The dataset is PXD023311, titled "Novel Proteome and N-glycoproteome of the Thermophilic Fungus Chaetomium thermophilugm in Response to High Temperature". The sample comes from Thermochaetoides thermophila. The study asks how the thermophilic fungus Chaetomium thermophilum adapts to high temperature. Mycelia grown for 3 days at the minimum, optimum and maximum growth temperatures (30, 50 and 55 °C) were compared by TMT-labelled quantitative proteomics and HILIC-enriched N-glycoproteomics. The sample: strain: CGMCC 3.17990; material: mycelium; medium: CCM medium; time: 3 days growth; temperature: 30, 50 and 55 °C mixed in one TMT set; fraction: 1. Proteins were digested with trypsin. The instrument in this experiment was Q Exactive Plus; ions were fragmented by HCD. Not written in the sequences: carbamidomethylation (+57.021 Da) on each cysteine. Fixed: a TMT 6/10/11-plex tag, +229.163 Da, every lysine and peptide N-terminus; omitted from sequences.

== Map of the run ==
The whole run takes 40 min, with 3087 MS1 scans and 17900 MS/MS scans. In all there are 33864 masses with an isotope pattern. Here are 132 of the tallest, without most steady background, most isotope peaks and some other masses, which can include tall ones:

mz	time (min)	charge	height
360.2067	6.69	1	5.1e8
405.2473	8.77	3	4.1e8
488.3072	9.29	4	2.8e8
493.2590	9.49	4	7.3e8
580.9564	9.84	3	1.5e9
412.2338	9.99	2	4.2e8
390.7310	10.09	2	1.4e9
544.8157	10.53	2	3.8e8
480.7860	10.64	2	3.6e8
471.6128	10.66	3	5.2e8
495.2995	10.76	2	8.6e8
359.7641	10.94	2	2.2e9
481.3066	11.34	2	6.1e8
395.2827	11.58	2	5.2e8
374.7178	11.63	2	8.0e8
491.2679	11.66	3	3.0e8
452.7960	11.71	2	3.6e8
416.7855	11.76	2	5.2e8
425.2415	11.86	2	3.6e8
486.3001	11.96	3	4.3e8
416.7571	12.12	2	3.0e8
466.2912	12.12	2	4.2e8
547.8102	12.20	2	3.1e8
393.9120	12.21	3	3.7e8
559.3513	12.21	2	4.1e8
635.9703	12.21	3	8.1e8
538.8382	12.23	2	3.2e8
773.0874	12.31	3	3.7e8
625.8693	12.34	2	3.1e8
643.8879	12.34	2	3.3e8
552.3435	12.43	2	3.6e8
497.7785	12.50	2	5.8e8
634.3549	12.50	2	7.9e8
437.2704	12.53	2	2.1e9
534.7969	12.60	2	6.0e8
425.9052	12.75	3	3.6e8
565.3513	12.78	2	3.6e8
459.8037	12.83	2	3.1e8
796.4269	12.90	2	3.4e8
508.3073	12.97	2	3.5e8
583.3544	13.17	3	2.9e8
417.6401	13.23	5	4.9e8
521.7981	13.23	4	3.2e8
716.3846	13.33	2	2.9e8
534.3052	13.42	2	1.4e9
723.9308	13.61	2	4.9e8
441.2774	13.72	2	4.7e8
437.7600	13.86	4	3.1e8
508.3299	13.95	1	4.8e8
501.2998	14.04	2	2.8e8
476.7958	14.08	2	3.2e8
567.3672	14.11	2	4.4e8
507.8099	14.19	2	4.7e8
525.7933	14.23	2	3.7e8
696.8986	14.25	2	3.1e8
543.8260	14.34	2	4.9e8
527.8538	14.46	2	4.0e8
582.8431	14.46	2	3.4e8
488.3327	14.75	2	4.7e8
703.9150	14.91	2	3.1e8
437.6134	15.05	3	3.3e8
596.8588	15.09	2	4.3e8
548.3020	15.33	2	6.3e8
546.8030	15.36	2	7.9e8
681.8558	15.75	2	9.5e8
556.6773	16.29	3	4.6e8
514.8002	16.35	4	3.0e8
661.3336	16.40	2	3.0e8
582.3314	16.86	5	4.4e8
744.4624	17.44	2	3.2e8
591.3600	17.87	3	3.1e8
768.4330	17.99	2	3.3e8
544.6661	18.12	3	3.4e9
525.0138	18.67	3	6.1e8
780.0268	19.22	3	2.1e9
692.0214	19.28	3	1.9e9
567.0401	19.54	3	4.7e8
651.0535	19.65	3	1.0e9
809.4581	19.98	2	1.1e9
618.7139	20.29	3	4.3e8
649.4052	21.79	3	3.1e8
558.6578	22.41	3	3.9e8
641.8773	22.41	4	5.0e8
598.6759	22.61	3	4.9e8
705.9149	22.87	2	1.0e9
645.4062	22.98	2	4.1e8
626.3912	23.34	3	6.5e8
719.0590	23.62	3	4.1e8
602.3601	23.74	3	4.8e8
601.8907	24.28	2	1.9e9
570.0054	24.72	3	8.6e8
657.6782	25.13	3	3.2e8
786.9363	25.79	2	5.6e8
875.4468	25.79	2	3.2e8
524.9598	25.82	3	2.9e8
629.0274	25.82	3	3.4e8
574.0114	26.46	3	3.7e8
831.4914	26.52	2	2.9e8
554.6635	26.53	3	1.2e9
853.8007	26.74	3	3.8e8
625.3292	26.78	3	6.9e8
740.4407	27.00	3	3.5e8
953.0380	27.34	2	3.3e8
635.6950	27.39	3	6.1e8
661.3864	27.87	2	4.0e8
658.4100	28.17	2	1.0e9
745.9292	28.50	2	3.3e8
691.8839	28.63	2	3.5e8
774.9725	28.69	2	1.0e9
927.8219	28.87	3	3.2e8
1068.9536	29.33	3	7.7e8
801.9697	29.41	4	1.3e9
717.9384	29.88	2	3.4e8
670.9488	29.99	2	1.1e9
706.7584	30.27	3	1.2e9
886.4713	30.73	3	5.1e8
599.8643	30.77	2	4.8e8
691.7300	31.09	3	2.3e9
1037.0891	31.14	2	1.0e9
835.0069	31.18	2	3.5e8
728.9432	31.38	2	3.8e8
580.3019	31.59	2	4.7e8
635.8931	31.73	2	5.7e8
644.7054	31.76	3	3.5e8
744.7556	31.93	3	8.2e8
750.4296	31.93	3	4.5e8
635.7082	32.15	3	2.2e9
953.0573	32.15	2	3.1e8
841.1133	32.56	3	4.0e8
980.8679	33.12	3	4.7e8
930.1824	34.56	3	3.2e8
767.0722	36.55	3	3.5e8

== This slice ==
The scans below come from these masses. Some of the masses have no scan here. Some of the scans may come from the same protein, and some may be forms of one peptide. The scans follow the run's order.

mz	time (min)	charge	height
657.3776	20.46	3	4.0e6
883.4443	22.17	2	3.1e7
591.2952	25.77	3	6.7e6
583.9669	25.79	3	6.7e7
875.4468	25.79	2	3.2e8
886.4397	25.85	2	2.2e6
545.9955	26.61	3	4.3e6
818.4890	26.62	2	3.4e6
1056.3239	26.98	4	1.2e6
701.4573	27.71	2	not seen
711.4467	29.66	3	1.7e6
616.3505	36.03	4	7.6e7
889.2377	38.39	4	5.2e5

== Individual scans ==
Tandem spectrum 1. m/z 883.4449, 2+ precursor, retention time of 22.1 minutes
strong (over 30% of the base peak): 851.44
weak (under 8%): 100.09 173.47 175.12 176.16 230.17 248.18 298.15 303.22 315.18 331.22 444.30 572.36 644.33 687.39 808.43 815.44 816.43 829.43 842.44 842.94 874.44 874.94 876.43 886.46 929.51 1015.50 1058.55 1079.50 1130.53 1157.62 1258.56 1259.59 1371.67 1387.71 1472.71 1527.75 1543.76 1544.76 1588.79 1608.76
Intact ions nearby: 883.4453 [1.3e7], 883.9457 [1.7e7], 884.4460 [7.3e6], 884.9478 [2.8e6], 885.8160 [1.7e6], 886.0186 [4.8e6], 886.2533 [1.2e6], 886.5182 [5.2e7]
Putative peptide: TLQDELEVTEGM[Oxidation]R [almost certain, 99%]
Source protein: Mitochondrial heat shock protein 60-like protein (CTHT_0006080, G0RYB3, Chaetomium thermophilum)
What each peak is: y(1) = 175.12; tag ion = 230.17; a(1) = 303.22; y(3)-CH4SO = 315.18; b(1) = 331.22; b(2) = 444.30; b(3) = 572.36; y(6)-CH4SO = 644.33; b(4) = 687.39; b(5) = 816.43; p-CH4SO++ = 851.44; p-H2O++ = 874.44; p-NH3++ = 874.94; y(8)-CH4SO = 886.46; b(6) = 929.51; y(9)-CH4SO = 1015.50; b(7) = 1058.55; y(9) = 1079.50; y(10)-CH4SO = 1130.53; b(8) = 1157.62; y(12)-CH4SO = 1371.67; b(10) = 1387.71

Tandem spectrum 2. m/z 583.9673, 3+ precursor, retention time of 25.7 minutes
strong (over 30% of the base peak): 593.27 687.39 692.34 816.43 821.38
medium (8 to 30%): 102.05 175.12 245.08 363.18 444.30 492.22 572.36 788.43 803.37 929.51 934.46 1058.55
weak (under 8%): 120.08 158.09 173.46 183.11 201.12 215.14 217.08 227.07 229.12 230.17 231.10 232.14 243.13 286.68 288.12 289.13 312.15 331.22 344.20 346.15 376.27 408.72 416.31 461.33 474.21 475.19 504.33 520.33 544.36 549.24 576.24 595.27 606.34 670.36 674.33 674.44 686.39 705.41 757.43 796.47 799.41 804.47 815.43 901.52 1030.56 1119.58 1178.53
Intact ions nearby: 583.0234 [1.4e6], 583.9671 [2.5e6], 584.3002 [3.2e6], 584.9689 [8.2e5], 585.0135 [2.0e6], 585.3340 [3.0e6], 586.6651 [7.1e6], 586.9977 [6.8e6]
Against scan 1, the neutral mass is about 16.00 Da lighter. Recurring here: scan 1's b(1), b(2), b(3), b(4), b(5), b(6), b(7) and y(1).
Putative peptide: TLQDELEVTEGMR [almost certain, 99%]
Source protein: Mitochondrial heat shock protein 60-like protein (CTHT_0006080, G0RYB3, Chaetomium thermophilum)
What each peak is: E immonium = 102.05; y(1)-NH3 = 158.09; y(1) = 175.12; internal VT-H2O = 183.11; internal VT = 201.12; internal EL-CO = 215.14; internal DE-CO = 217.08; internal DE-H2O = 227.07; internal EV = 229.12; tag ion = 230.17; internal TE = 231.10; internal EL = 243.13; internal DE = 245.08; internal TEG = 288.12; y(2)-NH3 = 289.13; b(1) = 331.22; y(3)-NH3 = 346.15; y(3) = 363.18; a(2) = 416.31; b(2) = 444.30; y(4)-H2O = 474.21; y(4)-NH3 = 475.19; y(4) = 492.22; a(3) = 544.36; b(3) = 572.36; y(5)-NH3 = 576.24; y(5) = 593.27; b(4)-NH3 = 670.36; y(6)-H2O = 674.33; b(4) = 687.39; y(6) = 692.34; a(5) = 788.43; b(5)-NH3 = 799.41; y(7)-H2O = 803.37; b(5) = 816.43; y(7) = 821.38; a(6) = 901.52; b(6) = 929.51; y(8) = 934.46; a(7) = 1030.56; b(7) = 1058.55; y(10) = 1178.53

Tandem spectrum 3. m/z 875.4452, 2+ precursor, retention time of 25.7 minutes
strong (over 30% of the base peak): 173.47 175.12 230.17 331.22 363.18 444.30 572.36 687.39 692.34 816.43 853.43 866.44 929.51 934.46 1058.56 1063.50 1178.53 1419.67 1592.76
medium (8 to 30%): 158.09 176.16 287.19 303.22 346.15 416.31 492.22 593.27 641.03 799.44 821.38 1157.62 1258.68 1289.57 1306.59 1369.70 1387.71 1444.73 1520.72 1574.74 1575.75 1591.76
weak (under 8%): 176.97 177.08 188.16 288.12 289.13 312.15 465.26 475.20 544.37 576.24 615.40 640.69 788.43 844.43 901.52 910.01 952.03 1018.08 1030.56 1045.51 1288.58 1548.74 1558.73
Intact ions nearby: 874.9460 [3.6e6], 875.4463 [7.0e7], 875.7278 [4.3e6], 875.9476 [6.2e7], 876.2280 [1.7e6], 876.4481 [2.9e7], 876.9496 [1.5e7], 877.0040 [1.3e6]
Same neutral mass as scan 2, at another charge and at about the same time. The peaks in common include scan 2's y(1), y(3), y(4), y(5), y(6), y(7), y(8) and y(10).
Putative peptide: TLQDELEVTEGMR [almost certain, 99%]
Source protein: Mitochondrial heat shock protein 60-like protein (CTHT_0006080, G0RYB3, Chaetomium thermophilum)
What each peak is: y(1)-NH3 = 158.09; y(1) = 175.12; tag ion = 230.17; internal TEG = 288.12; y(2)-NH3 = 289.13; a(1) = 303.22; b(1) = 331.22; y(3)-NH3 = 346.15; y(3) = 363.18; a(2) = 416.31; b(2) = 444.30; y(4)-NH3 = 475.20; y(4) = 492.22; a(3) = 544.37; b(3) = 572.36; y(5)-NH3 = 576.24; y(5) = 593.27; b(4) = 687.39; y(6) = 692.34; a(5) = 788.43; b(5) = 816.43; y(7) = 821.38; p-H2O++ = 866.44; a(6) = 901.52; b(6) = 929.51; y(8) = 934.46; a(7) = 1030.56; b(7) = 1058.56; y(9) = 1063.50; b(8) = 1157.62; y(10) = 1178.53; b(9) = 1258.68; y(11)-H2O = 1288.58; y(11)-NH3 = 1289.57; y(11) = 1306.59; b(10)-H2O = 1369.70; b(10) = 1387.71; y(12) = 1419.67; b(11) = 1444.73

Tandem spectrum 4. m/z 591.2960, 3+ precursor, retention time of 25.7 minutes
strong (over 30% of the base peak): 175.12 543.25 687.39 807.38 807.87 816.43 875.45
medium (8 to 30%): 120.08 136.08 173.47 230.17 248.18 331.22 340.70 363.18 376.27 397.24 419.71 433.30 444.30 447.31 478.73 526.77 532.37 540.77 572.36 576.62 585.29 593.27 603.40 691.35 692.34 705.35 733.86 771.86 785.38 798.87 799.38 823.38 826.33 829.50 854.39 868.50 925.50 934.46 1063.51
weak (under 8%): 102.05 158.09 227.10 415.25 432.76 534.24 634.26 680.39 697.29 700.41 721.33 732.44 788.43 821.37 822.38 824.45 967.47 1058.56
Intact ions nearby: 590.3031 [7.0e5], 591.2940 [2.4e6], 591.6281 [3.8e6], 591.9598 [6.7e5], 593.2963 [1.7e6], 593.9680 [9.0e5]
Relative to scan 2, the neutral mass is about 21.99 Da heavier. The peaks in common include that scan's b(2), b(3), b(4), b(5), y(1), y(3), y(5) and y(6).
Putative peptide: TLQDELEVTEGMR plus a sodium ion in place of a proton (+21.982 Da), site not determined [highly likely, 90%]
Source protein: Mitochondrial heat shock protein 60-like protein (CTHT_0006080, G0RYB3, Chaetomium thermophilum)
What each peak is: E immonium = 102.05; y(1)-NH3 = 158.09; y(1) = 175.12; tag ion = 230.17; b(1) = 331.22; y(3) = 363.18; b(2) = 444.30; y(8)++ = 478.73; y(9)-H2O++ = 534.24; y(9)++ = 543.25; b(3) = 572.36; p-H2O+++ = 585.29; y(5) = 593.27; b(4) = 687.39; y(6) = 692.34; y(12)++ = 721.33; a(5) = 788.43; b(5) = 816.43; y(7)-NH3 = 826.33; b(7)-NH3 = 1063.51

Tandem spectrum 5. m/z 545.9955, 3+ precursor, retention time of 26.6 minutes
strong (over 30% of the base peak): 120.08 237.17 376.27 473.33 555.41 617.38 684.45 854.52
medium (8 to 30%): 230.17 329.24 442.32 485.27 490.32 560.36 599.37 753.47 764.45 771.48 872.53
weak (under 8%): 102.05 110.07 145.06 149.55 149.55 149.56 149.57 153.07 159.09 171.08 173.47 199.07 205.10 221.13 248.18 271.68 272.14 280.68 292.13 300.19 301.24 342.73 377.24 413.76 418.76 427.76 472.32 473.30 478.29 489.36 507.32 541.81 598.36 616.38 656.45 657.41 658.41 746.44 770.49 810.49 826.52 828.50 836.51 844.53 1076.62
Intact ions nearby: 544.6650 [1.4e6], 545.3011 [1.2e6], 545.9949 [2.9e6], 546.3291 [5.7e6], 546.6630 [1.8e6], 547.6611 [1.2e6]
Putative peptide: VLIESTFGSPK [almost certain, 99%]
Source protein: Mitochondrial heat shock protein 60-like protein (CTHT_0006080, G0RYB3, Chaetomium thermophilum)
What each peak is: E immonium = 102.05; F immonium = 120.08; internal GS = 145.06; internal FG = 205.10; tag ion = 230.17; y(2)++ = 237.17; y(3)-H2O++ = 271.68; y(3)++ = 280.68; internal FGS = 292.13; y(4)-H2O++ = 300.19; a(1) = 301.24; b(1) = 329.24; y(1) = 376.27; b(2) = 442.32; y(2) = 473.33; b(3) = 555.41; y(3) = 560.36; y(4)-H2O = 599.37; y(4) = 617.38; a(4) = 656.45; b(4) = 684.45; y(5)-H2O = 746.44; b(5)-H2O = 753.47; y(5) = 764.45; b(5) = 771.48; a(6) = 844.53; b(6)-H2O = 854.52; b(6) = 872.53; b(8) = 1076.62

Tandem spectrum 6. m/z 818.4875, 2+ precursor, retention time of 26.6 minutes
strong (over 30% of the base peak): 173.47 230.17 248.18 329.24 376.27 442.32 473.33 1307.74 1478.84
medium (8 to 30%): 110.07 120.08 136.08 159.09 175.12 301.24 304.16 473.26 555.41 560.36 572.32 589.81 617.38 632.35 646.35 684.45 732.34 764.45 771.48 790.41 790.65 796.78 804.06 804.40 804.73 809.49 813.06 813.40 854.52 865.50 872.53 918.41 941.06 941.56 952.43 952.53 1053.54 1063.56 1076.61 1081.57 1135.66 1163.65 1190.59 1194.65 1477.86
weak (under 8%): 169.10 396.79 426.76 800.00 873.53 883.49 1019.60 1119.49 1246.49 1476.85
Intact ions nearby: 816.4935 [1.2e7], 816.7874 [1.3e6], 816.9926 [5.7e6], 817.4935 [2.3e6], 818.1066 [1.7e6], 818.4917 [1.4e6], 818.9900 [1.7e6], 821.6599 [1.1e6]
Same neutral mass as scan 5, at another charge and at about the same time. The peaks in common include that scan's b(5), b(6), b(8), y(1), y(2), y(3), y(4) and y(5).
Putative peptide: VLIESTFGSPK [almost certain, 99%]
Source protein: Mitochondrial heat shock protein 60-like protein (CTHT_0006080, G0RYB3, Chaetomium thermophilum)
What each peak is: F immonium = 120.08; tag ion = 230.17; a(1) = 301.24; b(1) = 329.24; y(1) = 376.27; b(2) = 442.32; y(2) = 473.33; b(3) = 555.41; y(3) = 560.36; y(4) = 617.38; b(4) = 684.45; y(5) = 764.45; b(5) = 771.48; p-H2O++ = 809.49; b(6)-H2O = 854.52; y(6) = 865.50; b(6) = 872.53; y(7) = 952.53; b(7) = 1019.60; y(8)-H2O = 1063.56; b(8) = 1076.61; y(8) = 1081.57; a(9) = 1135.66; b(9) = 1163.65; y(9) = 1194.65; y(10) = 1307.74

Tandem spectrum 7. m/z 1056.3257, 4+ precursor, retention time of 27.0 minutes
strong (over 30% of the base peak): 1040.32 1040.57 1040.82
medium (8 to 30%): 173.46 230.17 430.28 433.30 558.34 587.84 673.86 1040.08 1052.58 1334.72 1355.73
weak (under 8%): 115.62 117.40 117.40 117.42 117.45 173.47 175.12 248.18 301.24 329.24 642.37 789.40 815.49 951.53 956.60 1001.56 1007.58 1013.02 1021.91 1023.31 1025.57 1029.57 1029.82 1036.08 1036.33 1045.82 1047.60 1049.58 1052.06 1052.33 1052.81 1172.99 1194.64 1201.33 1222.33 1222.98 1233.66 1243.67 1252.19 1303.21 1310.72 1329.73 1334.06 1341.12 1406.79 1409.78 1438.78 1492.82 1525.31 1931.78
Putative peptide: VTPDM[Oxidation]LGSTGSITITKEDTIILN[Deamidated]GDGSKDAIAQR [highly likely, 85%]
Source protein: Mitochondrial heat shock protein 60-like protein (CTHT_0006080, G0RYB3, Chaetomium thermophilum)
What each peak is: y(1) = 175.12; tag ion = 230.17; a(1) = 301.24; b(1) = 329.24; b(2) = 430.28; y(5) = 558.34; y(9)++ = 587.84; b(4) = 642.37; y(11)++ = 673.86; b(5) = 789.40; y(16)++ = 951.53; p-CH4SO++++ = 1040.32; p-CH4SO++++ M+1 = 1040.57; p-CH4SO++++ M+2 = 1040.82; p-NH3++++ = 1052.06; b(29)+++ = 1222.33; y(19)-NH3++ = 1243.67; y(19)++ = 1252.19; y(22)++ = 1409.78; b(23)++ = 1438.78

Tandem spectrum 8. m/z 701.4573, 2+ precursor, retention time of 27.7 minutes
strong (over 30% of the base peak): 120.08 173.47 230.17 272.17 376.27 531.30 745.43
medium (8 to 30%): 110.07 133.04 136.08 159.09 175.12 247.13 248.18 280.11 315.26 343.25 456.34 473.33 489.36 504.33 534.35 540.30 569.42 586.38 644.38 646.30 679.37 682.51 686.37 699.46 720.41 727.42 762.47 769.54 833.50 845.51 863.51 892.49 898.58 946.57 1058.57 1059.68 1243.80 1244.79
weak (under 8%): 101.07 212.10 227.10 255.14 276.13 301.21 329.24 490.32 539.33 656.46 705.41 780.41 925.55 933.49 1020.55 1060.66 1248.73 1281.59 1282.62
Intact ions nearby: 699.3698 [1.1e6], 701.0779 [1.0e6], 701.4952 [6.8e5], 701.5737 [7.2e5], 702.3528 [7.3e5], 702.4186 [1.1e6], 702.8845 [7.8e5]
Putative peptide: LILLSEQK [almost certain, 99%]
Source protein: Mitochondrial heat shock protein 60-like protein (CTHT_0006080, G0RYB3, Chaetomium thermophilum)
What each peak is: Q immonium = 101.07; tag ion = 230.17; a(1) = 315.26; b(1) = 343.25; y(1) = 376.27; b(2) = 456.34; y(2) = 504.33; b(3) = 569.42; b(4) = 682.51; y(4) = 720.41; b(5) = 769.54; y(5) = 833.50; b(6) = 898.58; y(6) = 946.57

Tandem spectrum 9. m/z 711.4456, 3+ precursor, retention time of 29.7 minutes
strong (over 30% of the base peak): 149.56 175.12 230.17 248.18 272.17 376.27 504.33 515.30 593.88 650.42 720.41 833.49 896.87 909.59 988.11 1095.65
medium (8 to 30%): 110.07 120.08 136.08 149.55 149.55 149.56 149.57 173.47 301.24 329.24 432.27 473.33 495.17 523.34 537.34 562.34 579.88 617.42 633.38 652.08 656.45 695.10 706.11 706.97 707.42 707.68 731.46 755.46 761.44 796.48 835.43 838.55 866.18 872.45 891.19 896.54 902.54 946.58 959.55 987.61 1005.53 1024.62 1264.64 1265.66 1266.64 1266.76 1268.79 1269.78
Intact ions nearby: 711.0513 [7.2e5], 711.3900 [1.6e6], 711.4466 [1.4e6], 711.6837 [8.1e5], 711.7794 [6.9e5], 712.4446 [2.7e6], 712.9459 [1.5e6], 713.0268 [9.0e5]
Compared with scan 8, the neutral mass is about 730.41 Da heavier. The peaks in common include that scan's y(1), y(2), y(4), y(5) and y(6).
Putative peptide: FEKPLILLSEQK [almost certain, 99%]
Source protein: Mitochondrial heat shock protein 60-like protein (CTHT_0006080, G0RYB3, Chaetomium thermophilum)
What each peak is: F immonium = 120.08; tag ion = 230.17; y(1) = 376.27; b(3)++ = 432.27; y(2) = 504.33; b(5)++ = 537.34; b(6)++ = 593.88; y(3) = 633.38; b(7)++ = 650.42; b(8)++ = 706.97; y(4) = 720.41; y(5) = 833.49; y(6) = 946.58

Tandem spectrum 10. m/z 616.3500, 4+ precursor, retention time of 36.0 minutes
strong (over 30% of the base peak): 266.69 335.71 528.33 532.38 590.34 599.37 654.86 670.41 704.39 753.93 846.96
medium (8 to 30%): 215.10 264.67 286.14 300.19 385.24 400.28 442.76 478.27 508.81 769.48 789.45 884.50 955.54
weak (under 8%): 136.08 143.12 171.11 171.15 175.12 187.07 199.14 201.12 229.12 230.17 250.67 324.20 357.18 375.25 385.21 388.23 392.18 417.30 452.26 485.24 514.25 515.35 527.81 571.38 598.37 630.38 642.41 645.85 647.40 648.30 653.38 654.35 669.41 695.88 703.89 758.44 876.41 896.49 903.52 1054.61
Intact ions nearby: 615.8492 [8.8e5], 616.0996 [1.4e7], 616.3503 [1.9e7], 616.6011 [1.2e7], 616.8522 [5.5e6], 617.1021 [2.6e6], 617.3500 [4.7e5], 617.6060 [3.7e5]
Putative peptide: GIQAAVDAVVEYLQQN[Deamidated]KR picked at isotope +1 [highly likely, 90%]
Source protein: Mitochondrial heat shock protein 60-like protein (CTHT_0006080, G0RYB3, Chaetomium thermophilum)
What each peak is: Y immonium = 136.08; internal AV-CO = 143.12; internal AV = 171.11; internal VV-CO = 171.15; y(1) = 175.12; internal DA = 187.07; internal VV = 199.14; internal VE-CO = 201.12; internal VD = 215.10; internal VE = 229.12; tag ion = 230.17; y(2)++ = 266.69; internal AVD = 286.14; y(3)++ = 324.20; internal AAVD = 357.18; internal VDAV = 385.21; y(4)++ = 388.23; internal VEY = 392.18; b(2) = 400.28; y(5)++ = 452.26; internal LQQN[Deamidated] = 485.24; y(6)++ = 508.81; y(2)-NH3 = 515.35; b(3) = 528.33; y(2) = 532.38; a(4) = 571.38; y(7)++ = 590.34; b(4) = 599.37; y(3)-NH3 = 630.38; a(5) = 642.41; y(8)-H2O++ = 645.85; y(3) = 647.40; b(5)-NH3 = 653.38; y(8)++ = 654.86; b(5) = 670.41; y(9)-NH3++ = 695.88; y(9)++ = 704.39; y(10)++ = 753.93; y(4)-NH3 = 758.44; b(6) = 769.48; y(11)++ = 789.45; y(12)++ = 846.96; b(7) = 884.50; y(13)++ = 896.49; y(5) = 903.52; b(8) = 955.54; b(9) = 1054.61

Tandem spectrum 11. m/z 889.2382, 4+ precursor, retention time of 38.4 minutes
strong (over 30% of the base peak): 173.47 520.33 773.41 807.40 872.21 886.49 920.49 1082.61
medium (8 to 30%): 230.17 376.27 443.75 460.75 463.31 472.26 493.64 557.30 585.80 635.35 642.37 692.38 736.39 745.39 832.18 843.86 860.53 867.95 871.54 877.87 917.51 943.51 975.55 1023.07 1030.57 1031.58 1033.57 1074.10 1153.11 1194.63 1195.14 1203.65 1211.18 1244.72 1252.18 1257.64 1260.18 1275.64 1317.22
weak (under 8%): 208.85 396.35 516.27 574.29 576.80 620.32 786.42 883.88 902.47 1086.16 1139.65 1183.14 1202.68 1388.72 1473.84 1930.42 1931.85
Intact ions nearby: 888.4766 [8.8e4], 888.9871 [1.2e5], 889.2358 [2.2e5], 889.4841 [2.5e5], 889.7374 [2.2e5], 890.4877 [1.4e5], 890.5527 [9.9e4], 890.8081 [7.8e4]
Putative peptide: VTPDMLGSTGSITITKEDTIILN[Deamidated]GDGSK picked at isotope +2 [highly likely, 90%]
Source protein: Mitochondrial heat shock protein 60-like protein (CTHT_0006080, G0RYB3, Chaetomium thermophilum)
What each peak is: tag ion = 230.17; y(1) = 376.27; y(7)++ = 460.75; y(2) = 463.31; y(3) = 520.33; y(4) = 635.35; b(4) = 642.37; y(5) = 692.38; b(5) = 773.41; y(6) = 807.40; b(6) = 886.49; y(7)-H2O = 902.47; y(7) = 920.49; b(7) = 943.51; y(14)++ = 975.55; y(15)-H2O++ = 1023.07; y(8) = 1033.57; y(16)-NH3++ = 1074.10; y(16)++ = 1082.61; b(18)++ = 1153.11; b(19)-H2O++ = 1194.63; b(19)-NH3++ = 1195.14; b(19)++ = 1203.65; y(19)++ = 1211.18; b(11)-H2O = 1257.64; b(20)++ = 1260.18; b(11) = 1275.64; b(12) = 1388.72

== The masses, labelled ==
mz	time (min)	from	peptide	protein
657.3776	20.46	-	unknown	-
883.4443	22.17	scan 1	TLQDELEVTEGM[Oxidation]R	Mitochondrial heat shock protein 60-like protein (G0RYB3)
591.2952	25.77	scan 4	TLQDELEVTEGMR with a sodium ion in place of a proton (+21.982 Da) (unlocalised)	Mitochondrial heat shock protein 60-like protein (G0RYB3)
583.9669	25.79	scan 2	TLQDELEVTEGMR	Mitochondrial heat shock protein 60-like protein (G0RYB3)
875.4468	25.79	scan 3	TLQDELEVTEGMR	Mitochondrial heat shock protein 60-like protein (G0RYB3)
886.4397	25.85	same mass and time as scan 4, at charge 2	TLQDELEVTEGMR with a sodium ion in place of a proton (+21.982 Da) (unlocalised)	Mitochondrial heat shock protein 60-like protein (G0RYB3)
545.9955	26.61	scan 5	VLIESTFGSPK	Mitochondrial heat shock protein 60-like protein (G0RYB3)
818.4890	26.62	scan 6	VLIESTFGSPK	Mitochondrial heat shock protein 60-like protein (G0RYB3)
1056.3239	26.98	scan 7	VTPDM[Oxidation]LGSTGSITITKEDTIILN[Deamidated]GDGSKDAIAQR	Mitochondrial heat shock protein 60-like protein (G0RYB3)
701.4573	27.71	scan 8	LILLSEQK	Mitochondrial heat shock protein 60-like protein (G0RYB3)
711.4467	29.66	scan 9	FEKPLILLSEQK	Mitochondrial heat shock protein 60-like protein (G0RYB3)
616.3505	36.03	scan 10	GIQAAVDAVVEYLQQN[Deamidated]KR picked at isotope +1	Mitochondrial heat shock protein 60-like protein (G0RYB3)
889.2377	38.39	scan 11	VTPDMLGSTGSITITKEDTIILN[Deamidated]GDGSK picked at isotope +2	Mitochondrial heat shock protein 60-like protein (G0RYB3)

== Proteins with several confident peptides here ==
- Scans 1, 2, 3, 4, 5, 6, 7, 8, 9, 10 and 11: 7 peptides of Mitochondrial heat shock protein 60-like protein (CTHT_0006080, G0RYB3, Chaetomium thermophilum). These scans cover residues 64-74, 145-162, 208-220, 241-252 and 338-371 of its 575 residues.